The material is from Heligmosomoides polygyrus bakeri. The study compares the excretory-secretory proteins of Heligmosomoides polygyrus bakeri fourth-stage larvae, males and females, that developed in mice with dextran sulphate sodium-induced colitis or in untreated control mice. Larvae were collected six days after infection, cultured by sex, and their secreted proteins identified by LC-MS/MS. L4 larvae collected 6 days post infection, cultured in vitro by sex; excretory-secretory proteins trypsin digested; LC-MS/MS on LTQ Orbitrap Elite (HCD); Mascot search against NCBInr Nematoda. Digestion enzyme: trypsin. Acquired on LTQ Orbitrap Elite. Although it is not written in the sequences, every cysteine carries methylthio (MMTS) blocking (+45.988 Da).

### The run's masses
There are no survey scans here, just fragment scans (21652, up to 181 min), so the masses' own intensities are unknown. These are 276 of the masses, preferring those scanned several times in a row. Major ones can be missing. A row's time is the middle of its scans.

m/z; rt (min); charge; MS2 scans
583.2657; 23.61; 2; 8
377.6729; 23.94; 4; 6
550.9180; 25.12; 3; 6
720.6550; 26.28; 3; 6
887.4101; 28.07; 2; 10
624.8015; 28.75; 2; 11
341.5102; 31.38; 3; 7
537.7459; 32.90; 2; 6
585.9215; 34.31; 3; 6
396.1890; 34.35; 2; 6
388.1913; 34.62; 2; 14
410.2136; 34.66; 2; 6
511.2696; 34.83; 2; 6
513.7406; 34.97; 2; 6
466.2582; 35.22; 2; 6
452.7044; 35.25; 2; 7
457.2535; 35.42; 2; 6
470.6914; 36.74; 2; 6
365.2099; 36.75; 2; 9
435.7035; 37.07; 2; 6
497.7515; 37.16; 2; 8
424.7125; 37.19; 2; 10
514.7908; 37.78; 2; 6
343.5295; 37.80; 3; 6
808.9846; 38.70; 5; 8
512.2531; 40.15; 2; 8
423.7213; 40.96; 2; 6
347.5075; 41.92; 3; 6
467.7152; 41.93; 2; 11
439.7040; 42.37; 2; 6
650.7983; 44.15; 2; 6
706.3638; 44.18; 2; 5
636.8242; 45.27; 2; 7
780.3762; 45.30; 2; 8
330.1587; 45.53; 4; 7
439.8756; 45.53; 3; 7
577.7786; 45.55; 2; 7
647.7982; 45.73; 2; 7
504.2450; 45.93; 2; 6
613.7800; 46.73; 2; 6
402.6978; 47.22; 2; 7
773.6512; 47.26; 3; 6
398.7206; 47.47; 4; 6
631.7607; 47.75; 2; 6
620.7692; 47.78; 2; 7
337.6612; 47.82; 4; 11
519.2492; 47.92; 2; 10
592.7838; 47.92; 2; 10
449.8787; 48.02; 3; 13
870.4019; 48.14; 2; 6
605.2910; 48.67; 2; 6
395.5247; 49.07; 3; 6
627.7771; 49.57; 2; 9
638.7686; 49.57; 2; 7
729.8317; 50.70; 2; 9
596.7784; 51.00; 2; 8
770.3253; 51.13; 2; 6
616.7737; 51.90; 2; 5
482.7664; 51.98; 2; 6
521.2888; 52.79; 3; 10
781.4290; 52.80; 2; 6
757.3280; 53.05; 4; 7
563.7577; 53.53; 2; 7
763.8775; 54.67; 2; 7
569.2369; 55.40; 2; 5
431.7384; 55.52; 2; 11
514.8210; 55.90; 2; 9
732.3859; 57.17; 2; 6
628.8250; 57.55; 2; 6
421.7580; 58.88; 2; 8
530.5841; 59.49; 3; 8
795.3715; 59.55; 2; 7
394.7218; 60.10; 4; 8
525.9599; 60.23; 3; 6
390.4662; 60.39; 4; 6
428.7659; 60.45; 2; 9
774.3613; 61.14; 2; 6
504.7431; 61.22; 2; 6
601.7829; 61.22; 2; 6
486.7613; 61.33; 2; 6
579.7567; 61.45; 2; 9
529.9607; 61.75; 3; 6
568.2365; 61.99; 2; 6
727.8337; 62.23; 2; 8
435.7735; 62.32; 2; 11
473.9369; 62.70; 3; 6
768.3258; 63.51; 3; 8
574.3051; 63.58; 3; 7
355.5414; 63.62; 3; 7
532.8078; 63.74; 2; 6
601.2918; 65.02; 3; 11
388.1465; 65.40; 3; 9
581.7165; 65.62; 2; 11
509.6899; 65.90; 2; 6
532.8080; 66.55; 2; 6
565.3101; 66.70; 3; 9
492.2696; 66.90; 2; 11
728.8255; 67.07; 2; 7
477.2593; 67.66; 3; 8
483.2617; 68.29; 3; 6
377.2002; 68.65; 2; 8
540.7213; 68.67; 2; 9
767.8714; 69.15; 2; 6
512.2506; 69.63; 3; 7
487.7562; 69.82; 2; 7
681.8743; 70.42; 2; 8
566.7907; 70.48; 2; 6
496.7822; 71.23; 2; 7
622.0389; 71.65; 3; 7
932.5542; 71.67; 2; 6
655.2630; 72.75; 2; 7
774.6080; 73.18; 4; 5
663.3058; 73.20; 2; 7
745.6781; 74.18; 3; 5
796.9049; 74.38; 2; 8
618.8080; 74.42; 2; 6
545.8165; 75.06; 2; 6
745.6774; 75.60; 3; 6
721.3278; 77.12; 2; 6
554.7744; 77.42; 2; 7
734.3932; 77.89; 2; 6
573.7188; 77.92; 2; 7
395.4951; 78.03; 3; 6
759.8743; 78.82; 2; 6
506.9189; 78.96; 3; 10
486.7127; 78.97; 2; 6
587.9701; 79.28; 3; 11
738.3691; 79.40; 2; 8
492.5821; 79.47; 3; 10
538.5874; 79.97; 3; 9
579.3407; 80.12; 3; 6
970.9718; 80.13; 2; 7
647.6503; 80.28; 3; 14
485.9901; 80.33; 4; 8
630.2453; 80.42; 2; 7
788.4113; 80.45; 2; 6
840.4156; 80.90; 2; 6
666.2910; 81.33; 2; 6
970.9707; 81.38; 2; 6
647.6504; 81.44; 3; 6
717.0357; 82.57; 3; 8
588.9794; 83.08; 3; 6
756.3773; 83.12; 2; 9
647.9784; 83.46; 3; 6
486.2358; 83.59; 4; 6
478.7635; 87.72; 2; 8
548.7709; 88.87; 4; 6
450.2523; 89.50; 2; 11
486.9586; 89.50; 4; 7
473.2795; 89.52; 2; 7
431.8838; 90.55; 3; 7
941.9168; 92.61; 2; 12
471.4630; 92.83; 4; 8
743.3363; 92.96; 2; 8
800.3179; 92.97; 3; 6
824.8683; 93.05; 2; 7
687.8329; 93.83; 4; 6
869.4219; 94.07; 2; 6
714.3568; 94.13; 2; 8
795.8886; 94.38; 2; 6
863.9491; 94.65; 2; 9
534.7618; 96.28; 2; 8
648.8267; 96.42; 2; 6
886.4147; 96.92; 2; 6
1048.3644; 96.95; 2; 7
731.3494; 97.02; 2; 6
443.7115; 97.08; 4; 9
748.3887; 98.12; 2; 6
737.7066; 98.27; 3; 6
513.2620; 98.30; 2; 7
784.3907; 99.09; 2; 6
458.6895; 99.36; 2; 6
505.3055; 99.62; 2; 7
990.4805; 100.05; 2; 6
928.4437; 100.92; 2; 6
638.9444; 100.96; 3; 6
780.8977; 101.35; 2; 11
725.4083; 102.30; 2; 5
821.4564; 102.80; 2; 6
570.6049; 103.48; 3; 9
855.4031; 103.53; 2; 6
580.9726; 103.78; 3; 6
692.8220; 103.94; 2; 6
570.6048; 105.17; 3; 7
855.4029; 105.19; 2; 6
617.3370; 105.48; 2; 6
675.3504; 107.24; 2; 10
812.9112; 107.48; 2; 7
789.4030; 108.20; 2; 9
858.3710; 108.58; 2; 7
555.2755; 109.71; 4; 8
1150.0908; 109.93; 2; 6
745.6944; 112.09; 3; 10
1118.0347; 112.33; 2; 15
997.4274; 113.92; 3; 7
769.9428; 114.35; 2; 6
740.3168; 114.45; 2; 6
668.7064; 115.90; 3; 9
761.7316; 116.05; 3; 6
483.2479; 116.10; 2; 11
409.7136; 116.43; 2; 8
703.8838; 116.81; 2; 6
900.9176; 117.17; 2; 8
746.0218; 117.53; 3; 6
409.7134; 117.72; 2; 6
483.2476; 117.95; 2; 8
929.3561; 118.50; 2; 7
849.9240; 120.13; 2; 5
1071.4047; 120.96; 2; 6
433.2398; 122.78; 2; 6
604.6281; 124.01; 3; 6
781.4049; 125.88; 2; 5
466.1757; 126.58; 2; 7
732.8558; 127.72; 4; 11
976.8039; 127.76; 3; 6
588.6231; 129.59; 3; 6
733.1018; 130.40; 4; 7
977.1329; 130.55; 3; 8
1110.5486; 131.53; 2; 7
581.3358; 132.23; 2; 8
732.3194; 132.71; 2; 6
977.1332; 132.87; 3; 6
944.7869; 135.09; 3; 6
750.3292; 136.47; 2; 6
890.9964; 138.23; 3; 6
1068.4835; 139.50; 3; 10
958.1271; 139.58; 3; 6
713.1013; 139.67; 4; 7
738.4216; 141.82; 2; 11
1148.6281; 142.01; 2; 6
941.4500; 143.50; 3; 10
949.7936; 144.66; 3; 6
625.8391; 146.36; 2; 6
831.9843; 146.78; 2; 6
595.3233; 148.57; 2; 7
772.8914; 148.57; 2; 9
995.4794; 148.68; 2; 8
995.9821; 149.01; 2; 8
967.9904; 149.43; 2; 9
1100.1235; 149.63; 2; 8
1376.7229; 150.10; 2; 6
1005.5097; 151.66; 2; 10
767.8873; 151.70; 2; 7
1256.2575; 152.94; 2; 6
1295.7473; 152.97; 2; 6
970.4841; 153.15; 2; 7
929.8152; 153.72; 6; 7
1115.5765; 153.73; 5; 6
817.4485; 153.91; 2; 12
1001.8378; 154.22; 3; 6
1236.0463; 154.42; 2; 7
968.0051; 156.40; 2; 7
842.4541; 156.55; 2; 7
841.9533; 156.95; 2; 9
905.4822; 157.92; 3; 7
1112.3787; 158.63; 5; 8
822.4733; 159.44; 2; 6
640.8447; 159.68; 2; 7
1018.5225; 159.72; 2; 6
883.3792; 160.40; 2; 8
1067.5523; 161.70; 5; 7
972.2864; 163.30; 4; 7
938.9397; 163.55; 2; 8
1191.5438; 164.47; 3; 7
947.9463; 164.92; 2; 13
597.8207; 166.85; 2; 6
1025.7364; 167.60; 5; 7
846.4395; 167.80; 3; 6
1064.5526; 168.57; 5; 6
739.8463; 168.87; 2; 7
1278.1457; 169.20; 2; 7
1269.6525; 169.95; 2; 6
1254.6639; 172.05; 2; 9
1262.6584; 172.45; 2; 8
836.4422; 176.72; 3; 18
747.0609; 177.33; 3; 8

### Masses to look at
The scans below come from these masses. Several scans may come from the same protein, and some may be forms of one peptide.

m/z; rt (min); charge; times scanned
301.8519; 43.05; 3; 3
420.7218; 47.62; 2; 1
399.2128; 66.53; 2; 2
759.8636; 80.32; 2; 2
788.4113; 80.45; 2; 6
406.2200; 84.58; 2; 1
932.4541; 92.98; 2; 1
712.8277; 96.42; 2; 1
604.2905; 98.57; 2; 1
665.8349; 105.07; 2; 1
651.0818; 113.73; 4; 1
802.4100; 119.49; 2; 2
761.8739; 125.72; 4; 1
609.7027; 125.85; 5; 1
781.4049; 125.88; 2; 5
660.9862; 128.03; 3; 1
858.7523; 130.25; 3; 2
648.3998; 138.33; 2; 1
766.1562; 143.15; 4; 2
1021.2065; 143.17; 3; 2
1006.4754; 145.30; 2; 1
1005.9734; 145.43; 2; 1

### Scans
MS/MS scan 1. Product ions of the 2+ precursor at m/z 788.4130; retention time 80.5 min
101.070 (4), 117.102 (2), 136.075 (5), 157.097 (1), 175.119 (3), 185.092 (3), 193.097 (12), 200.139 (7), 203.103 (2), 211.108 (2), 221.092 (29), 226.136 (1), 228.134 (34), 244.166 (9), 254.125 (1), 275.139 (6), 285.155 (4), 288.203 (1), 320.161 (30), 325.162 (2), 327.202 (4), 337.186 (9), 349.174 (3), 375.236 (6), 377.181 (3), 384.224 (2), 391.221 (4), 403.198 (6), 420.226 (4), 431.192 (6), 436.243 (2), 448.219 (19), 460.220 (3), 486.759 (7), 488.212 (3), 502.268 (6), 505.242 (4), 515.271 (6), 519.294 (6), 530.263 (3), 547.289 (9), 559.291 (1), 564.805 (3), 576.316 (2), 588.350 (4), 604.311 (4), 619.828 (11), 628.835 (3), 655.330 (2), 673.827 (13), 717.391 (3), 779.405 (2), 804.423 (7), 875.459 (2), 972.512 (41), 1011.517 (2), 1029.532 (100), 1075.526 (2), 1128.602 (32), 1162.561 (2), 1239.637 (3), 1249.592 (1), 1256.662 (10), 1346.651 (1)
Peptide candidates:
1. GYVQVGPASENVSLR [very strong]
Protein: Transthyretin-like family protein (HPBE_LOCUS13621, A0A183FYB3)
Labelled peaks: 101.07 imm(Q); 136.08 imm(Y); 157.10 internal VG; 175.12 y1; 193.10 a2; 200.14 internal VQ-CO; 221.09 b2; 228.13 internal VQ; 285.16 internal QVG; 288.20 y2; 320.16 b3; 327.20 internal VQV; 375.24 y3; 384.22 internal VQVG; 420.23 a4; 431.19 b4-NH3; 448.22 b4; 486.76 y9++; 515.27 y10++; 519.29 a5; 530.26 b5-NH3; 547.29 b5; 564.81 y11++; 576.32 a6; 588.35 y5; 604.31 b6; 619.83 y12-H2O++; 628.84 y12++; 717.39 y6; 779.41 p-H2O++; 804.42 y7; 875.46 y8; 972.51 y9; 1011.52 y10-H2O; 1029.53 y10; 1128.60 y11; 1239.64 y12-NH3; 1256.66 y12

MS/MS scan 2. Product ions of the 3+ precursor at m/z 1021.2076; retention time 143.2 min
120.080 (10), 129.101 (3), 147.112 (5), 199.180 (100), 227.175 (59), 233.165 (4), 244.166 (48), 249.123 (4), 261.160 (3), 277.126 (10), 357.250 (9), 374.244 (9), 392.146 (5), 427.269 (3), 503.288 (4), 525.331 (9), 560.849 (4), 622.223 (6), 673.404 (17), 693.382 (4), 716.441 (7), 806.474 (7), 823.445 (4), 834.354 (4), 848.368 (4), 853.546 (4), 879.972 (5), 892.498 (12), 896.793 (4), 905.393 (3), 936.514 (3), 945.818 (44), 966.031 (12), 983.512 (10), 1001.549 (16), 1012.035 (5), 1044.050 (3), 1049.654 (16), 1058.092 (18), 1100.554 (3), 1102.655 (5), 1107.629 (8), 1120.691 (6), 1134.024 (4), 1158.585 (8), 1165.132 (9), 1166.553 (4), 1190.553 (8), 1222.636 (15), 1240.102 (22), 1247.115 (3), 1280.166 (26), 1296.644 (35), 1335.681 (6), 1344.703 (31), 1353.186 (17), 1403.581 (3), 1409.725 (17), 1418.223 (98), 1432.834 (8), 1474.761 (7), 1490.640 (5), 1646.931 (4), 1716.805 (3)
Peptide candidates:
1. IIFEDDDVLAFHDVSPQAPVHFLVIPK [very strong]
Protein: HIT domain-containing protein (A0A183GJ95)
Labelled peaks: 120.08 imm(F); 129.10 y1-H2O; 147.11 y1; 199.18 a2; 227.18 b2; 233.17 internal IF-CO; 244.17 y2; 261.16 internal IF; 357.25 y3; 374.24 b3; 392.15 internal FED; 427.27 y7++; 503.29 b4; 525.33 y9++; 560.85 y10++; 673.40 y12++; 848.37 b7; 892.50 y16++; 896.79 y24+++; 945.82 y25+++; 966.03 y17++; 983.51 y26+++; 1001.55 y18++; 1049.65 y9; 1058.09 y19++; 1107.63 y20++; 1120.69 y10; 1165.13 y21++; 1247.12 b22++; 1280.17 y23++; 1335.68 y24-H2O++; 1353.19 b24++; 1409.73 b25++; 1418.22 y25++; 1432.83 y13; 1474.76 y26++; 1646.93 y15; 1716.81 b15

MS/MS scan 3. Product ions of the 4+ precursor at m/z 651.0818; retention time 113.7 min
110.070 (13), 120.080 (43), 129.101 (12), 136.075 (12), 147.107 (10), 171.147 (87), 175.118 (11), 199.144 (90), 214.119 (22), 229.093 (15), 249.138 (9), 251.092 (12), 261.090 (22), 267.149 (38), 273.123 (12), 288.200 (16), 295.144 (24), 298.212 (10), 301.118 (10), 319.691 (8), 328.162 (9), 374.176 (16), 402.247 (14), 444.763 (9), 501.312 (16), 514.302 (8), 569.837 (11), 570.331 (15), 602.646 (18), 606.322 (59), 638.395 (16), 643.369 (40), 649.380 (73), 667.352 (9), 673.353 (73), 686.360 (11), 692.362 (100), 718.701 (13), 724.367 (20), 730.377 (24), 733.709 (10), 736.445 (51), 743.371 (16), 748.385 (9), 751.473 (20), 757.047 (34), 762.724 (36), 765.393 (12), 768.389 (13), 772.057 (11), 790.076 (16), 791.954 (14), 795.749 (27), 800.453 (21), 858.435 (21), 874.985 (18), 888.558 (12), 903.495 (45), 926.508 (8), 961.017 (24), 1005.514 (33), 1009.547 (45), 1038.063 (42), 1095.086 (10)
Peptide candidates:
1. VVVNNGPDGCQSVFHLHLHVLGGR picked at isotope +1 [strong]
Protein: HIT domain-containing protein (A0A183GJ95)
Labelled peaks: 110.07 imm(H); 120.08 imm(F); 171.15 a2; 175.12 y1; 199.14 b2; 298.21 b3; 319.69 y6++; 328.16 internal VNN; 402.25 y4; 444.76 y8++; 501.31 y5; 569.84 y10++; 602.65 y16+++; 643.37 y11++; 800.45 y14++

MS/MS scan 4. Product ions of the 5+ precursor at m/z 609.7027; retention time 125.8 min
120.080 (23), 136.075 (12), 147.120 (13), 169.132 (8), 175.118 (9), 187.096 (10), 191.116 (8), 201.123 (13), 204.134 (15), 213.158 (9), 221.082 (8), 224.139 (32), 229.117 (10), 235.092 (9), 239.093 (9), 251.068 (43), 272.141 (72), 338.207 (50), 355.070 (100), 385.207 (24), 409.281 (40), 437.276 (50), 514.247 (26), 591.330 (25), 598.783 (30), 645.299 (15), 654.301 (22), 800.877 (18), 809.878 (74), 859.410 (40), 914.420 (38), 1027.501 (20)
Peptide candidates:
1. EVHEGFDKHDIPVDVLWLDIEHTDGK picked at isotope +1 [strong]
Protein: Gal_mutarotas_2 domain-containing protein (HPBE_LOCUS12778, A0A3P7Z0W7)
Labelled peaks: 120.08 imm(F); 201.12 a2; 204.13 y2; 229.12 b2; 598.78 y10-NH3++; 645.30 b11-H2O++; 654.30 b11++; 800.88 b14-H2O++; 809.88 b14++; 859.41 b15++; 914.42 y8; 1027.50 y9

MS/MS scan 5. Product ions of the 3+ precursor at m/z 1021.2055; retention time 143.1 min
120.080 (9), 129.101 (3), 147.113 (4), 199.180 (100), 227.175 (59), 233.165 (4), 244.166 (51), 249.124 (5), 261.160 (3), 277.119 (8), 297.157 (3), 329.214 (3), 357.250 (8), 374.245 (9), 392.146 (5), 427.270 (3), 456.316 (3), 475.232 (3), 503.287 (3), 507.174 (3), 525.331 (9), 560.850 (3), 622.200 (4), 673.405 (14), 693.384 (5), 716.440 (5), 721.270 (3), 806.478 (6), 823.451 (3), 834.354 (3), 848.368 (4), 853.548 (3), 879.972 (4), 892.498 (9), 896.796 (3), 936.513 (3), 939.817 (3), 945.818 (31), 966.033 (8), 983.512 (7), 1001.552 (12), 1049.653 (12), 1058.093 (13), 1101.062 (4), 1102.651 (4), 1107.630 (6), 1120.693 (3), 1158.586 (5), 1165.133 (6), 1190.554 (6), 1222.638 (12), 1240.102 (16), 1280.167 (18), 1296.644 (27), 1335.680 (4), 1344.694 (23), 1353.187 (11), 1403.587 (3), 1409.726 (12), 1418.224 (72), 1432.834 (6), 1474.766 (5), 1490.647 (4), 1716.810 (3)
Same precursor as scan 2 and at about the same time. Shared peaks include that scan's y20++, y21++, y23++, y24+++, y25++, y25+++, y26++ and y26+++.
Peptide candidates:
1. IIFEDDDVLAFHDVSPQAPVHFLVIPK [very strong]
Protein: HIT domain-containing protein (A0A183GJ95)
Labelled peaks: 120.08 imm(F); 129.10 y1-H2O; 147.11 y1; 199.18 a2; 227.18 b2; 233.17 internal IF-CO; 244.17 y2; 249.12 internal FE-CO; 261.16 internal IF; 277.12 internal FE; 297.16 internal PQA; 357.25 y3; 374.25 b3; 392.15 internal FED; 427.27 y7++; 456.32 y4; 503.29 b4; 507.17 internal FEDD; 525.33 y9++; 560.85 y10++; 673.41 y12++; 848.37 b7; 892.50 y16++; 896.80 y24+++; 945.82 y25+++; 966.03 y17++; 983.51 y26+++; 1001.55 y18++; 1049.65 y9; 1058.09 y19++; 1107.63 y20++; 1120.69 y10; 1165.13 y21++; 1280.17 y23++; 1335.68 y24-H2O++; 1344.69 y24++; 1353.19 b24++; 1409.73 b25++; 1418.22 y25++; 1432.83 y13; 1474.77 y26++; 1716.81 b15

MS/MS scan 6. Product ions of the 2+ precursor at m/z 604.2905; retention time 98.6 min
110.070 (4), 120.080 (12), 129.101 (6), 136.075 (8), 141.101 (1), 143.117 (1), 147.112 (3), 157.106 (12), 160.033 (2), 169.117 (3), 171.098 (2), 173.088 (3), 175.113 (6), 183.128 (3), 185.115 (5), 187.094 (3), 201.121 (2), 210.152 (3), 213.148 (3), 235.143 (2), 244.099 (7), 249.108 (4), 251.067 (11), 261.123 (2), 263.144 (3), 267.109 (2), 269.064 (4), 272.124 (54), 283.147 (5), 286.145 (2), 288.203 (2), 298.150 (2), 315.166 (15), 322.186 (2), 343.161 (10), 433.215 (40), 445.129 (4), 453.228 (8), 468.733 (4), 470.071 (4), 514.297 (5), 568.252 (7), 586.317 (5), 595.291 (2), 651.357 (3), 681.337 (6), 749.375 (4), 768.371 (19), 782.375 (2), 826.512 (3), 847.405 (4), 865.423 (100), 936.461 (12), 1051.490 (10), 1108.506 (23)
Peptide candidates:
1. VGDAPSLDMFR [very strong]
Protein: Fatty-acid and retinol-binding protein 1 (Q962H2)
Labelled peaks: 120.08 imm(F); 129.10 a2; 272.12 b3; 315.17 a4; 322.19 y2; 343.16 b4; 433.22 y7++; 453.23 y3; 468.73 y8++; 568.25 y4; 595.29 p-H2O++; 681.34 y5; 768.37 y6; 847.41 y7-H2O; 865.42 y7; 936.46 y8; 1051.49 y9; 1108.51 y10

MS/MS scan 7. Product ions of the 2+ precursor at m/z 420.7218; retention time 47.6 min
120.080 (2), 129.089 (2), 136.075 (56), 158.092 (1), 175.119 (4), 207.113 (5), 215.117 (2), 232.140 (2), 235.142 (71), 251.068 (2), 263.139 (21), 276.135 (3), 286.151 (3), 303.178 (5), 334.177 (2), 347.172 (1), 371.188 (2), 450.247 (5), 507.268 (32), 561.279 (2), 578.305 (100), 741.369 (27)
Peptide candidates:
1. VYAGFAGR [very strong]
Protein: Transthyretin-like family protein (HPBE_LOCUS13621, A0A183FYB3)
Labelled peaks: 120.08 imm(F); 136.08 imm(Y); 158.09 y1-NH3; 175.12 y1; 215.12 y2-NH3; 232.14 y2; 235.14 a2; 263.14 b2; 276.14 internal AGF; 286.15 y3-NH3; 303.18 y3; 334.18 b3; 347.17 internal AGFA; 371.19 y7++; 450.25 y4; 507.27 y5; 561.28 y6-NH3; 578.31 y6; 741.37 y7

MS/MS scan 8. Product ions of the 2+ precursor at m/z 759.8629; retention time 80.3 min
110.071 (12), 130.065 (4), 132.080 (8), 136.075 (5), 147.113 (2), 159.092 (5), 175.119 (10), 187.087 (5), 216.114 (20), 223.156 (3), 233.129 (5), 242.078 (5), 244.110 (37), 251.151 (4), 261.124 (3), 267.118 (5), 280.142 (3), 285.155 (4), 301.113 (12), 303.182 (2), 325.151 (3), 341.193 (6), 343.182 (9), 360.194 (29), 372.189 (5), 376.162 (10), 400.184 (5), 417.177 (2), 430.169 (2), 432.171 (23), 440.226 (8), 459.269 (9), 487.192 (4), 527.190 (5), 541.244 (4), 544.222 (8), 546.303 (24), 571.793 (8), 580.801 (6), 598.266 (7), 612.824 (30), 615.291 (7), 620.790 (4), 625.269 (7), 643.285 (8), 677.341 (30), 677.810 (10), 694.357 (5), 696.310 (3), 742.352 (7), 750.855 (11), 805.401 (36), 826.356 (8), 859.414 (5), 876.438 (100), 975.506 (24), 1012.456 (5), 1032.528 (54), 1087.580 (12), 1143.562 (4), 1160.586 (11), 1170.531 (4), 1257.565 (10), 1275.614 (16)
Peptide candidates:
1. GWDQGVAQMSVGQR [very strong]
Protein: peptidylprolyl isomerase (HPBE_LOCUS23217, A0A183GKJ8)
Labelled peaks: 159.09 imm(W); 175.12 y1; 216.11 a2; 244.11 b2; 285.16 internal QGV; 301.11 internal DQG; 303.18 y2; 372.19 internal SVGQ; 400.18 internal DQGV; 459.27 y4; 487.19 b4; 527.19 b5-NH3; 544.22 b5; 546.30 y5; 571.79 y11-H2O++; 580.80 y11++; 615.29 a6; 625.27 b6-H2O; 643.29 b6; 677.34 y6; 696.31 b7-H2O; 750.86 p-H2O++; 805.40 y7; 859.41 y8-NH3; 876.44 y8; 975.51 y9; 1032.53 y10; 1143.56 y11-NH3; 1160.59 y11; 1275.61 y12

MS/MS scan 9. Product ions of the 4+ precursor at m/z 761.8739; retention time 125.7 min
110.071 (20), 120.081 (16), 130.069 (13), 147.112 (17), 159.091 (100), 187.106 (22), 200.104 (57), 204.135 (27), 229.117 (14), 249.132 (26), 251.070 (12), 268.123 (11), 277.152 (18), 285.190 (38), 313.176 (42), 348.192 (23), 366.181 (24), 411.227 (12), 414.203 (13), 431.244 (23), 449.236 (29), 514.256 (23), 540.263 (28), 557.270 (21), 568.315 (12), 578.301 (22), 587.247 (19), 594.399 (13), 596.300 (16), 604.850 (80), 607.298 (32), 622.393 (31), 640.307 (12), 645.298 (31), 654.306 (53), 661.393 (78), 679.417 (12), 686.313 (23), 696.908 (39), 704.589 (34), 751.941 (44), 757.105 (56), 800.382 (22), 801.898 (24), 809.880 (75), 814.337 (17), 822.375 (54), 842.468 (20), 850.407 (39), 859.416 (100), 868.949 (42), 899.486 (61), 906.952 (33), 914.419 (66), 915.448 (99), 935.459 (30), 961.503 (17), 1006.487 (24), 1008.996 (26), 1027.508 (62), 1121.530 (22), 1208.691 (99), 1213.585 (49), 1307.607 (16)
Peptide candidates:
1. EVHEGFDKHDIPVDVLWLDIEHTDGK picked at isotope +1 [very strong]
Protein: Gal_mutarotas_2 domain-containing protein (HPBE_LOCUS12778, A0A3P7Z0W7)
Labelled peaks: 110.07 imm(H); 120.08 imm(F); 147.11 y1; 159.09 imm(W); 187.11 y2-NH3; 204.14 y2; 229.12 b2; 366.18 b3; 411.23 internal PVDV; 514.26 y9++; 557.27 y5; 607.30 y10++; 645.30 b11-H2O++; 654.31 b11++; 686.31 y6; 809.88 b14++; 814.34 b7; 850.41 b15-H2O++; 859.42 b15++; 868.95 y15++; 906.95 b16-H2O++; 914.42 y8; 1009.00 b17++; 1027.51 y9; 1213.59 y10; 1307.61 b11

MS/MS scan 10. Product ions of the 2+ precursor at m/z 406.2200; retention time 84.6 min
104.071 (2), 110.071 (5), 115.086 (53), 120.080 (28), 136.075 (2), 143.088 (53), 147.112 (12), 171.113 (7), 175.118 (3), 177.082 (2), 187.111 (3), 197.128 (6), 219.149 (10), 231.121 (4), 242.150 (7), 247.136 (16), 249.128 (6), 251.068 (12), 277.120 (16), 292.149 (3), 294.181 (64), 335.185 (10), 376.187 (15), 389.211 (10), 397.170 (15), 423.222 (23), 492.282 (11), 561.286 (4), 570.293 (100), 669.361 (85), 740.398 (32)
Peptide candidates:
1. AAVFEFK [very strong]
Protein: DUF148 domain-containing protein (HPBE_LOCUS13276, A0A183FXJ2)
Labelled peaks: 115.09 a2; 120.08 imm(F); 147.11 y1; 171.11 internal AV; 242.15 b3; 277.12 internal FE; 294.18 y2; 335.19 y5++; 376.19 internal VFE; 423.22 y3; 570.29 y4; 669.36 y5; 740.40 y6

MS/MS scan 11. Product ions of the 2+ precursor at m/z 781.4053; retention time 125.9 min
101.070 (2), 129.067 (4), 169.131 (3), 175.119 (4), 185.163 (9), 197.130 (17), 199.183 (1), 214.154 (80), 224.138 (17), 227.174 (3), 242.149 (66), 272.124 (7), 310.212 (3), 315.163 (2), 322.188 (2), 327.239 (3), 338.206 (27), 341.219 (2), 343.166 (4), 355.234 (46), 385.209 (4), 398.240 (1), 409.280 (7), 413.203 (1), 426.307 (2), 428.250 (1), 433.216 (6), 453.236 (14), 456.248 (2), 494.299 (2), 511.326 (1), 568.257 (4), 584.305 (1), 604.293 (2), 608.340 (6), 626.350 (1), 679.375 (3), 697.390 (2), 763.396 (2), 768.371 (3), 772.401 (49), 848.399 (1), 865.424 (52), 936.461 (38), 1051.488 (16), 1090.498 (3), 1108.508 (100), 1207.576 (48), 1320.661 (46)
Compared with scan 6, the neutral mass is about 354.23 Da heavier. The peaks in common include scan 6's y2, y4, y6, y7, y7++, y8, y9 and y10. Shifted by that mass: scan 6's b3 to 626.35 (b6 here), b4 to 697.39 (b7 here).
Peptide candidates:
1. QILVGDAPSLDMFR [very strong]
Protein: Fatty-acid and retinol-binding protein 1 (Q962H2)
Labelled peaks: 101.07 a1; 175.12 y1; 199.18 internal IL-CO; 214.15 a2; 224.14 b2-H2O; 227.17 internal IL; 242.15 b2; 272.12 internal VGD; 322.19 y2; 327.24 a3; 338.21 b3-NH3; 355.23 b3; 385.21 internal LVGD; 413.20 internal PSLD; 433.22 y7++; 494.30 b5-NH3; 511.33 b5; 568.26 y4; 604.29 y11++; 608.34 b6-H2O; 626.35 b6; 679.38 b7-H2O; 697.39 b7; 768.37 y6; 772.40 p-H2O++; 848.40 y7-NH3; 865.42 y7; 936.46 y8; 1051.49 y9; 1090.50 y10-H2O; 1108.51 y10; 1207.58 y11; 1320.66 y12

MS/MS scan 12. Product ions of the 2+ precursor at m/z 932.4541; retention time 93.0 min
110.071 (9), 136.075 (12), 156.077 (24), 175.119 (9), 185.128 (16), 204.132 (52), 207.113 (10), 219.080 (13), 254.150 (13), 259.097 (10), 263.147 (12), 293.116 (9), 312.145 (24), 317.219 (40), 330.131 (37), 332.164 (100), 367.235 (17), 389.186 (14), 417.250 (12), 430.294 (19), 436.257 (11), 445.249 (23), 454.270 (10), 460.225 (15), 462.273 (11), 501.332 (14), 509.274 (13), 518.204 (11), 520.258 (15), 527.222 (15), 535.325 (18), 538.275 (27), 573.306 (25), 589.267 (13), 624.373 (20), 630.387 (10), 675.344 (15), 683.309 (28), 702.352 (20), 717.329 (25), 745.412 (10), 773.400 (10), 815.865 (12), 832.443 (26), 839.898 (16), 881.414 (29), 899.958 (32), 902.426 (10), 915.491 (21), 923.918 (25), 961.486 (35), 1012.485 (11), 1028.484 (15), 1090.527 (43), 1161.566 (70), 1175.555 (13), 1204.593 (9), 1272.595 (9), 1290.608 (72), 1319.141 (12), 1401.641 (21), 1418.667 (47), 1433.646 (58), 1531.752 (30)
Peptide candidates:
1. IAM[Oxidation]LQEAEESDEALLGK picked at isotope +1 [very strong]
Protein: HIT domain-containing protein (A0A183GJ95)
Labelled peaks: 185.13 b2; 204.13 y2; 219.08 internal AM[Oxidation]; 317.22 y3; 330.13 internal EAE; 332.16 b3; 389.19 internal M[Oxidation]LQ; 417.25 a4; 445.25 b4; 460.23 internal AM[Oxidation]LQ; 573.31 b5; 630.39 y6; 702.35 b6; 745.41 y7; 832.44 y8; 839.90 y15++; 899.96 p-CH4SO++; 902.43 b8; 961.49 y9; 1090.53 y10; 1161.57 y11; 1272.60 y12-H2O; 1290.61 y12; 1401.64 y13-NH3; 1418.67 y13; 1531.75 y14

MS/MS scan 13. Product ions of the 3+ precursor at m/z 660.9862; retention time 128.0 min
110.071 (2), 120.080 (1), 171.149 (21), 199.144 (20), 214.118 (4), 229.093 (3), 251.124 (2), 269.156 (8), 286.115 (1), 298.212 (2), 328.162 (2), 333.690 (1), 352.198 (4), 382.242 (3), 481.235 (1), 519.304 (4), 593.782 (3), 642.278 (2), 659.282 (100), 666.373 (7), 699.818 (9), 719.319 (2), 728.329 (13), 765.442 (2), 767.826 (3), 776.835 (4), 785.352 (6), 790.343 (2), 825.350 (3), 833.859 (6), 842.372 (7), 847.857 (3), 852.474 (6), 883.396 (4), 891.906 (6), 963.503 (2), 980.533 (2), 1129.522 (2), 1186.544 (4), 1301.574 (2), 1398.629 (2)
Peptide candidates:
1. VVVNNGPDGCQSVFHLHL [very strong]
Protein: HIT domain-containing protein (A0A183GJ95)
Labelled peaks: 110.07 imm(H); 120.08 imm(F); 171.15 a2; 199.14 b2; 214.12 internal VN; 229.09 internal NN; 286.12 internal NNG; 298.21 b3; 328.16 internal VNN; 333.69 y5++; 382.24 y3; 519.30 y4; 593.78 y10++; 666.37 y5; 699.82 y12++; 719.32 y13-H2O++; 728.33 y13++; 765.44 y6; 776.84 y14-NH3++; 785.35 y14++; 833.86 y15-NH3++; 842.37 y15++; 852.47 y7; 883.40 y16-NH3++; 891.91 y16++; 963.50 y8-NH3; 980.53 y8; 1129.52 y9; 1186.54 y10; 1301.57 y11; 1398.63 y12

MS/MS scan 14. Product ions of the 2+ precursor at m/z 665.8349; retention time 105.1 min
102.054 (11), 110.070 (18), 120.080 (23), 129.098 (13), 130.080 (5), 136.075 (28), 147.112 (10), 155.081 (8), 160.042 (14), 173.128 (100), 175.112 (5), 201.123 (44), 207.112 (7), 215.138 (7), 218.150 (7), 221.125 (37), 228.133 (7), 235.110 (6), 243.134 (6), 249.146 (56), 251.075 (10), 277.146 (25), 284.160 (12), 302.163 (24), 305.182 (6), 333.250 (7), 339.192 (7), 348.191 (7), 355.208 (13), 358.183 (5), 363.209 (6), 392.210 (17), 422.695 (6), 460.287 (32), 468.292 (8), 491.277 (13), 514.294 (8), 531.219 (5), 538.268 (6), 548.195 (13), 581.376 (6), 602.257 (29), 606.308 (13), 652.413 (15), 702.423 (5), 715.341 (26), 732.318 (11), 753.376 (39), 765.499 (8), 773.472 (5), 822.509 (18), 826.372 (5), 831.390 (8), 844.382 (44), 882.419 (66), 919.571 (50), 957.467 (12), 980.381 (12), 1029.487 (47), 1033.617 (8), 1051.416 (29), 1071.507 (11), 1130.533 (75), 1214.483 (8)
Peptide candidates:
1. SITFEFDVSGTK [strong]
Protein: Transthyretin-like family protein (HPBE_LOCUS13621, A0A183FYB3)
Labelled peaks: 102.05 imm(E); 120.08 imm(F); 147.11 y1; 173.13 a2; 201.12 b2; 284.16 b3-H2O; 305.18 y3; 392.21 y4; 491.28 y5; 606.31 y6; 753.38 y7; 882.42 y8; 1029.49 y9; 1130.53 y10

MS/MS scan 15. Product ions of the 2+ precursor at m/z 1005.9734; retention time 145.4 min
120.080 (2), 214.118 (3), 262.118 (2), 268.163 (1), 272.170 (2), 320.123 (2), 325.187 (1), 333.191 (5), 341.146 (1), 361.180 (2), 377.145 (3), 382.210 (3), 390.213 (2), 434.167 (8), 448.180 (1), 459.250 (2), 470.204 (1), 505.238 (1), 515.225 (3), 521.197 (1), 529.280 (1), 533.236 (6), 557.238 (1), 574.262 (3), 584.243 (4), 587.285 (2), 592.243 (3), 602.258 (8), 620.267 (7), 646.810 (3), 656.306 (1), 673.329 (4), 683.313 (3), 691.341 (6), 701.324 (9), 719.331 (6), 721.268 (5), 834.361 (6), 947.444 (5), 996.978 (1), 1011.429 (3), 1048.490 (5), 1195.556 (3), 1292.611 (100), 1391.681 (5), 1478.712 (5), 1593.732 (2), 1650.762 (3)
Peptide candidates:
1. VGGFGDSVPFTLIENGCPR [very strong]
Protein: PAN domain protein (HPBE_LOCUS19893, A0A183GCJ4)
Labelled peaks: 120.08 imm(F); 214.12 b3; 262.12 internal GGF; 272.17 y2; 320.12 internal FGD; 377.15 internal GFGD; 505.24 a6; 515.23 b6-H2O; 533.24 b6; 602.26 b7-H2O; 620.27 b7; 646.81 y11++; 691.34 a8; 701.32 b8-H2O; 719.33 b8; 721.27 y6; 834.36 y7; 947.44 y8; 996.98 p-H2O++; 1048.49 y9; 1195.56 y10; 1292.61 y11; 1391.68 y12; 1478.71 y13; 1593.73 y14; 1650.76 y15

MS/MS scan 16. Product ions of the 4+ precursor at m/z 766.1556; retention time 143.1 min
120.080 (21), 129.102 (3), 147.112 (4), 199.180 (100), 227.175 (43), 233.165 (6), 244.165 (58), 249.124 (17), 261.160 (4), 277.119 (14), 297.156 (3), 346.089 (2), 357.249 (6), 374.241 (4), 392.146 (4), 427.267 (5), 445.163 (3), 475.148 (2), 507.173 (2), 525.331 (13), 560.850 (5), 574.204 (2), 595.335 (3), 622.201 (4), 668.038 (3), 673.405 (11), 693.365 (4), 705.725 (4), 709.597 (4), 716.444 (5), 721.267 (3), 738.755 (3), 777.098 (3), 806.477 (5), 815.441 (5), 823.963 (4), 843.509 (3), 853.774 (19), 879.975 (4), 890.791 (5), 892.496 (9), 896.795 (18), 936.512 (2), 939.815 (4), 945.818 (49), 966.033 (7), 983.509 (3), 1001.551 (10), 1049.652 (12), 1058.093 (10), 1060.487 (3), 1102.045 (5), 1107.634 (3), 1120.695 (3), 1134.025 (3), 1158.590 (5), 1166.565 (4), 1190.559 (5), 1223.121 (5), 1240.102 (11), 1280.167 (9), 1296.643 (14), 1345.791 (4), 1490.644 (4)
The same neutral mass as scan 5, in a different charge state and at about the same time. Shared peaks include scan 5's y17++, y18++, y19++, y20++, y23++, y24+++, y25+++ and y26+++.
Peptide candidates:
1. IIFEDDDVLAFHDVSPQAPVHFLVIPK [very strong]
Protein: HIT domain-containing protein (A0A183GJ95)
Labelled peaks: 120.08 imm(F); 129.10 y1-H2O; 147.11 y1; 199.18 a2; 227.18 b2; 233.17 internal IF-CO; 244.17 y2; 249.12 internal FE-CO; 261.16 internal IF; 277.12 internal FE; 297.16 internal PQA; 346.09 internal DDD; 357.25 y3; 374.24 b3; 392.15 internal FED; 427.27 y7++; 507.17 internal FEDD; 525.33 y9++; 560.85 y10++; 595.34 y16+++; 668.04 y18+++; 673.41 y12++; 705.73 y19+++; 738.76 y20+++; 777.10 y21+++; 815.44 y22+++; 823.96 y15++; 853.77 y23+++; 892.50 y16++; 896.80 y24+++; 945.82 y25+++; 966.03 y17++; 983.51 y26+++; 1001.55 y18++; 1049.65 y9; 1058.09 y19++; 1107.63 y20++; 1120.70 y10; 1280.17 y23++; 1345.79 y12

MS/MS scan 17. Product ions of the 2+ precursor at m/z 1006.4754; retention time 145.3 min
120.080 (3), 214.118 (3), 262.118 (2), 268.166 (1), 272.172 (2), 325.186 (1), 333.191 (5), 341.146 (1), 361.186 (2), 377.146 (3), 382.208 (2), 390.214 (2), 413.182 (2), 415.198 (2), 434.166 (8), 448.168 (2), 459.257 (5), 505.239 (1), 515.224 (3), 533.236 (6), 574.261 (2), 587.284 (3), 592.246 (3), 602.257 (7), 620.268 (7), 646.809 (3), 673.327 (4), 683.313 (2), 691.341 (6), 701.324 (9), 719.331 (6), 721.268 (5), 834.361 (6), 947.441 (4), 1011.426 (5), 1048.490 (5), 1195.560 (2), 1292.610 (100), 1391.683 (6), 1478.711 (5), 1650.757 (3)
Peptide candidates:
1. VGGFGDSVPFTLIENGCPR picked at isotope +1 [very strong]
Protein: PAN domain protein (HPBE_LOCUS19893, A0A183GCJ4)
Labelled peaks: 120.08 imm(F); 214.12 b3; 262.12 internal GGF; 272.17 y2; 333.19 a4; 361.19 b4; 377.15 internal GFGD; 459.26 internal PFTL; 505.24 a6; 515.22 b6-H2O; 533.24 b6; 602.26 b7-H2O; 620.27 b7; 646.81 y11++; 691.34 a8; 701.32 b8-H2O; 719.33 b8; 721.27 y6; 834.36 y7; 947.44 y8; 1048.49 y9; 1195.56 y10; 1292.61 y11; 1391.68 y12; 1478.71 y13; 1650.76 y15

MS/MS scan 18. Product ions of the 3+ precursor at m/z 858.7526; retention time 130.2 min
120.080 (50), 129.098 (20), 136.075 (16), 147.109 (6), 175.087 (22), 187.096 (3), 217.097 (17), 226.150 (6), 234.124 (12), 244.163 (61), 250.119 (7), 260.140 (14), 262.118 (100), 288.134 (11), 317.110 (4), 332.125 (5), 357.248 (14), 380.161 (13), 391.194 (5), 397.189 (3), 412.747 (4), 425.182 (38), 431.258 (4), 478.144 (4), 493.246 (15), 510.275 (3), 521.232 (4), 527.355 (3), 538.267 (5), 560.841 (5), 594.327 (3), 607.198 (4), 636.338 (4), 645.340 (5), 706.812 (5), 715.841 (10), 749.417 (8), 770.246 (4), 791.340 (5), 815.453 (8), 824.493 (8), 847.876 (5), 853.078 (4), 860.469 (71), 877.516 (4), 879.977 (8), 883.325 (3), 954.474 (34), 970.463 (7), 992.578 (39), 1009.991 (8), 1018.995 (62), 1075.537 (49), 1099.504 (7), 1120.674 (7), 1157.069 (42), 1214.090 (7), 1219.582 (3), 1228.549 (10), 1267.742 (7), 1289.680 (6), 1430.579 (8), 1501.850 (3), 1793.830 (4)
Peptide candidates:
1. FNYLECEQAYFKPAPAEAVLPK [very strong]
Protein: Transthyretin-like family protein (HPBE_LOCUS13621, A0A183FYB3)
Labelled peaks: 120.08 imm(F); 136.08 imm(Y); 234.12 a2; 244.16 y2; 262.12 b2; 357.25 y3; 397.19 a3; 412.75 y8++; 425.18 b3; 478.14 internal CEQA; 510.28 a4; 527.36 y5; 538.27 b4; 560.84 y11++; 815.45 y15++; 824.49 y8; 853.08 p-NH3+++; 877.52 y9-H2O; 879.98 y16++; 954.47 y17++; 992.58 y10; 1009.99 y18-H2O++; 1019.00 y18++; 1075.54 y19++; 1120.67 y11; 1157.07 y20++; 1214.09 y21++; 1267.74 y12; 1501.85 y14

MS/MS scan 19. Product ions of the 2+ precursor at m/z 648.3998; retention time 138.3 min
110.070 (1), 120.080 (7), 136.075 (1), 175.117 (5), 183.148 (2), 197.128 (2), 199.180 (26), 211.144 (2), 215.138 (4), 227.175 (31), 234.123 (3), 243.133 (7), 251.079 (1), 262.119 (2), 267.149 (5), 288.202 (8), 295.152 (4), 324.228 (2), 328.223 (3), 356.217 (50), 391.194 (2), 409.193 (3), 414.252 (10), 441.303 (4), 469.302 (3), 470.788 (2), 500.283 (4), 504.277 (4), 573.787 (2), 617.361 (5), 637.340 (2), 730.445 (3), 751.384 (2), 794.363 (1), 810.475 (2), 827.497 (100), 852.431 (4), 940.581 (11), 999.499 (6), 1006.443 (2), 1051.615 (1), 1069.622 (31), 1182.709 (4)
Peptide candidates:
1. ILEIPLILTDR [very strong]
Protein: Cadherin domain-containing protein (HPBE_LOCUS7565, A0A3P7XEW6)
Labelled peaks: 175.12 y1; 183.15 internal IP-CO; 197.13 internal LT-H2O; 199.18 a2; 211.14 internal IP; 215.14 internal LT; 227.18 b2; 243.13 internal LE; 324.23 internal IPL; 328.22 a3; 356.22 b3; 391.19 y3; 414.25 y7++; 441.30 a4; 469.30 b4; 504.28 y4; 617.36 y5; 730.45 y6; 810.48 y7-NH3; 827.50 y7; 940.58 y8; 1051.62 y9-H2O; 1069.62 y9; 1182.71 y10

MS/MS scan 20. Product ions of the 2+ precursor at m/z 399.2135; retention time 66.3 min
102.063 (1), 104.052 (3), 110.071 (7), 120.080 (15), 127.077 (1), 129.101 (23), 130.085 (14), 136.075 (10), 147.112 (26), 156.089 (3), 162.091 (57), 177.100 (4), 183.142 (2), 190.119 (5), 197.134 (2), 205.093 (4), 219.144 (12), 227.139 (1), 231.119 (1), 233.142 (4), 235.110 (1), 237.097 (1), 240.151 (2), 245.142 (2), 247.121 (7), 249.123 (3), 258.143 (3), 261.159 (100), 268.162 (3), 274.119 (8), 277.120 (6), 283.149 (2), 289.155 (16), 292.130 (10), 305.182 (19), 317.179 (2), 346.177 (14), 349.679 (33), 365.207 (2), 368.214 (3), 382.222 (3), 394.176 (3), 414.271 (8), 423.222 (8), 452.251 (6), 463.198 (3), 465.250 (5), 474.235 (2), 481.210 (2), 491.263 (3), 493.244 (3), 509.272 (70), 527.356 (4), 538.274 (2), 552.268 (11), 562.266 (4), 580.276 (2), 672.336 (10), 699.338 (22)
Peptide candidates: unassigned

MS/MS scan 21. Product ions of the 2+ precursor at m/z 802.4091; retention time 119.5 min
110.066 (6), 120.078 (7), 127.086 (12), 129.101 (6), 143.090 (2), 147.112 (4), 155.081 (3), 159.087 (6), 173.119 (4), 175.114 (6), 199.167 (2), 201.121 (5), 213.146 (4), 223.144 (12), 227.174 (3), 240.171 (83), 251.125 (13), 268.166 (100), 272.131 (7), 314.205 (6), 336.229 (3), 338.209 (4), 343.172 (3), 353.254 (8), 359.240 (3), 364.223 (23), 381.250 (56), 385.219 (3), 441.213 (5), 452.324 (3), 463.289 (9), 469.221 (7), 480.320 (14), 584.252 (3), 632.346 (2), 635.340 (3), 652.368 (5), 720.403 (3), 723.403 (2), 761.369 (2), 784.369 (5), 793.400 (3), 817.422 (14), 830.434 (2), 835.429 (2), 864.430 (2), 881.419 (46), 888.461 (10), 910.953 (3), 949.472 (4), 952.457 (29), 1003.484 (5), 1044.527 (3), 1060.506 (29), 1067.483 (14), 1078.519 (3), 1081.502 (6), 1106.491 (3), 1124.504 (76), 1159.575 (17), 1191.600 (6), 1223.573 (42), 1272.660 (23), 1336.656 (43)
Peptide candidates:
1. [Delta:H(2)C(2)]-QILVGDAPSLDM[Oxidation]FR [strong]
Protein: Fatty-acid and retinol-binding protein 1 (Q962H2)
Labelled peaks: 127.09 a1; 155.08 b1; 227.17 internal IL; 240.17 a2; 268.17 b2; 353.25 a3; 364.22 b3-NH3; 381.25 b3; 441.21 y7++; 452.32 a4; 463.29 b4-NH3; 469.22 y3; 480.32 b4; 584.25 y4; 635.34 b6-NH3; 652.37 b6; 723.40 b7; 784.37 y6; 793.40 p-H2O++; 817.42 y7-CH4SO; 881.42 y7; 888.46 y8-CH4SO; 952.46 y8; 1003.48 y9-CH4SO; 1060.51 y10-CH4SO; 1067.48 y9; 1106.49 y10-H2O; 1124.50 y10; 1159.58 y11-CH4SO; 1223.57 y11; 1272.66 y12-CH4SO; 1336.66 y12

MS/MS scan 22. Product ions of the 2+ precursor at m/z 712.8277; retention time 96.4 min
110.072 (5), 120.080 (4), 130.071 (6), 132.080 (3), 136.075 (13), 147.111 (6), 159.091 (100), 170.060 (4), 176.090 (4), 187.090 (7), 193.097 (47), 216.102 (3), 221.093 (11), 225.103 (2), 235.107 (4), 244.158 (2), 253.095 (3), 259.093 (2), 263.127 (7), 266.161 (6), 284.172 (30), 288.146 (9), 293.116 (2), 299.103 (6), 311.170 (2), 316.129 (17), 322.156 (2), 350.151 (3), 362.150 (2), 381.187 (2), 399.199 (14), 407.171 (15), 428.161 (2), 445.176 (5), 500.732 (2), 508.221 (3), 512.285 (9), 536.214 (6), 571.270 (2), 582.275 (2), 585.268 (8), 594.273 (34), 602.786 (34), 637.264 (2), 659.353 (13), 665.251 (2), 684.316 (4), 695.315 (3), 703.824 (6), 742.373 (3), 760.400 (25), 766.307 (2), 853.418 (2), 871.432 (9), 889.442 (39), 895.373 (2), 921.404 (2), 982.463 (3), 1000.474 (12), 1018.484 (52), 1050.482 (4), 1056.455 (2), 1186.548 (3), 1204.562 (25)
Peptide candidates:
1. GYWEETFLDHK [very strong]
Protein: Gal_mutarotas_2 domain-containing protein (HPBE_LOCUS12778, A0A3P7Z0W7)
Labelled peaks: 110.07 imm(H); 120.08 imm(F); 136.08 imm(Y); 147.11 y1; 159.09 imm(W); 193.10 a2; 221.09 b2; 253.10 internal DH; 259.09 internal EE; 266.16 y2-H2O; 284.17 y2; 316.13 internal WE; 322.16 internal YW-CO; 350.15 internal YW; 381.19 y3-H2O; 399.20 y3; 407.17 b3; 508.22 a4; 512.29 y4; 536.21 b4; 594.27 y9-NH3++; 602.79 y9++; 637.26 a5; 659.35 y5; 665.25 b5; 684.32 y10++; 703.82 p-H2O++; 760.40 y6; 766.31 b6; 871.43 y7-H2O; 889.44 y7; 1000.47 y8-H2O; 1018.48 y8; 1186.55 y9-H2O; 1204.56 y9

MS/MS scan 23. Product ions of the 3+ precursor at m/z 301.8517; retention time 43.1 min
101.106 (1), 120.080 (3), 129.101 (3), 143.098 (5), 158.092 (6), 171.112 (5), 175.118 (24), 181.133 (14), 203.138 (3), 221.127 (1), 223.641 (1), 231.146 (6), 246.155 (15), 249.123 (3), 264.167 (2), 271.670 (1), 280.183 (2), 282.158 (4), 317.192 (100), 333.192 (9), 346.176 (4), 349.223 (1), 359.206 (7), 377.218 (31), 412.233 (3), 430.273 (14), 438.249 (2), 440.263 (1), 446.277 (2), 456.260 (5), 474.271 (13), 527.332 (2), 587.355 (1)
Peptide candidates:
1. KTFPIAAR [very strong]
Protein: Fatty-acid and retinol-binding protein 1 (Q962H2)
Labelled peaks: 101.11 a1; 120.08 imm(F); 158.09 y1-NH3; 175.12 y1; 221.13 internal TF-CO; 246.16 y2; 249.12 internal TF; 264.17 y5++; 317.19 y3; 346.18 internal TFP; 349.22 a3; 359.21 b3-H2O; 377.22 b3; 430.27 y4; 446.28 a4; 456.26 b4-H2O; 474.27 b4; 527.33 y5; 587.36 b5

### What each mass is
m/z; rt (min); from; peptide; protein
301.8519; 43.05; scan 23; KTFPIAAR; Fatty-acid and retinol-binding protein 1 (Q962H2)
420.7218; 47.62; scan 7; VYAGFAGR; Transthyretin-like family protein (A0A183FYB3)
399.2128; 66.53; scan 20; no label; -
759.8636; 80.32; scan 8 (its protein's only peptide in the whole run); GWDQGVAQMSVGQR; peptidylprolyl isomerase (A0A183GKJ8) (rests on one peptide)
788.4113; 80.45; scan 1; GYVQVGPASENVSLR; Transthyretin-like family protein (A0A183FYB3)
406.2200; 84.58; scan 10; AAVFEFK; DUF148 domain-containing protein (A0A183FXJ2)
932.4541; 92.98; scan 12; IAM[Oxidation]LQEAEESDEALLGK picked at isotope +1; HIT domain-containing protein (A0A183GJ95)
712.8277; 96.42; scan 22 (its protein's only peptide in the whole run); GYWEETFLDHK; Gal_mutarotas_2 domain-containing protein (A0A3P7Z0W7) (rests on one peptide)
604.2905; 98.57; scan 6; VGDAPSLDMFR; Fatty-acid and retinol-binding protein 1 (Q962H2)
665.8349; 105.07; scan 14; SITFEFDVSGTK; Transthyretin-like family protein (A0A183FYB3)
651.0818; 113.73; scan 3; VVVNNGPDGCQSVFHLHLHVLGGR picked at isotope +1; HIT domain-containing protein (A0A183GJ95)
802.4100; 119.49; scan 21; [Delta:H(2)C(2)]-QILVGDAPSLDM[Oxidation]FR; Fatty-acid and retinol-binding protein 1 (Q962H2)
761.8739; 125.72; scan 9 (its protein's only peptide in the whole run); EVHEGFDKHDIPVDVLWLDIEHTDGK picked at isotope +1; Gal_mutarotas_2 domain-containing protein (A0A3P7Z0W7) (rests on one peptide)
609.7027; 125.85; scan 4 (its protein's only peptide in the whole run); EVHEGFDKHDIPVDVLWLDIEHTDGK picked at isotope +1; Gal_mutarotas_2 domain-containing protein (A0A3P7Z0W7) (rests on one peptide)
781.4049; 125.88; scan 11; QILVGDAPSLDMFR; Fatty-acid and retinol-binding protein 1 (Q962H2)
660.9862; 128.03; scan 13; VVVNNGPDGCQSVFHLHL; HIT domain-containing protein (A0A183GJ95)
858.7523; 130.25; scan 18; FNYLECEQAYFKPAPAEAVLPK; Transthyretin-like family protein (A0A183FYB3)
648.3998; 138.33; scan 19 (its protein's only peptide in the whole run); ILEIPLILTDR; Cadherin domain-containing protein (A0A3P7XEW6) (rests on one peptide)
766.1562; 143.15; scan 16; IIFEDDDVLAFHDVSPQAPVHFLVIPK; HIT domain-containing protein (A0A183GJ95)
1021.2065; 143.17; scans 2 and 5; IIFEDDDVLAFHDVSPQAPVHFLVIPK; HIT domain-containing protein (A0A183GJ95)
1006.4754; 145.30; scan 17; VGGFGDSVPFTLIENGCPR picked at isotope +1; PAN domain protein (A0A183GCJ4)
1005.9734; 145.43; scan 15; VGGFGDSVPFTLIENGCPR; PAN domain protein (A0A183GCJ4)

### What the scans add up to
- Scans 1, 7, 14 and 18: 4 peptides of Transthyretin-like family protein (HPBE_LOCUS13621, A0A183FYB3). These scans cover residues 29-43, 72-79, 85-96 and 109-130 of its 130 residues.
- Scans 2, 3, 5, 12, 13 and 16: 4 peptides of HIT domain-containing protein (A0A183GJ95). These scans cover residues 46-72, 75-91 and 111-134 of its 141 residues.
- Scans 4, 9 and 22: 2 peptides of Gal_mutarotas_2 domain-containing protein (HPBE_LOCUS12778, A0A3P7Z0W7). These scans cover residues 100-110 and 288-313 of its 780 residues.
- Scans 6, 11, 21 and 23: 3 peptides of Fatty-acid and retinol-binding protein 1 (Q962H2). These scans cover residues 118-131 and 154-161 of its 170 residues.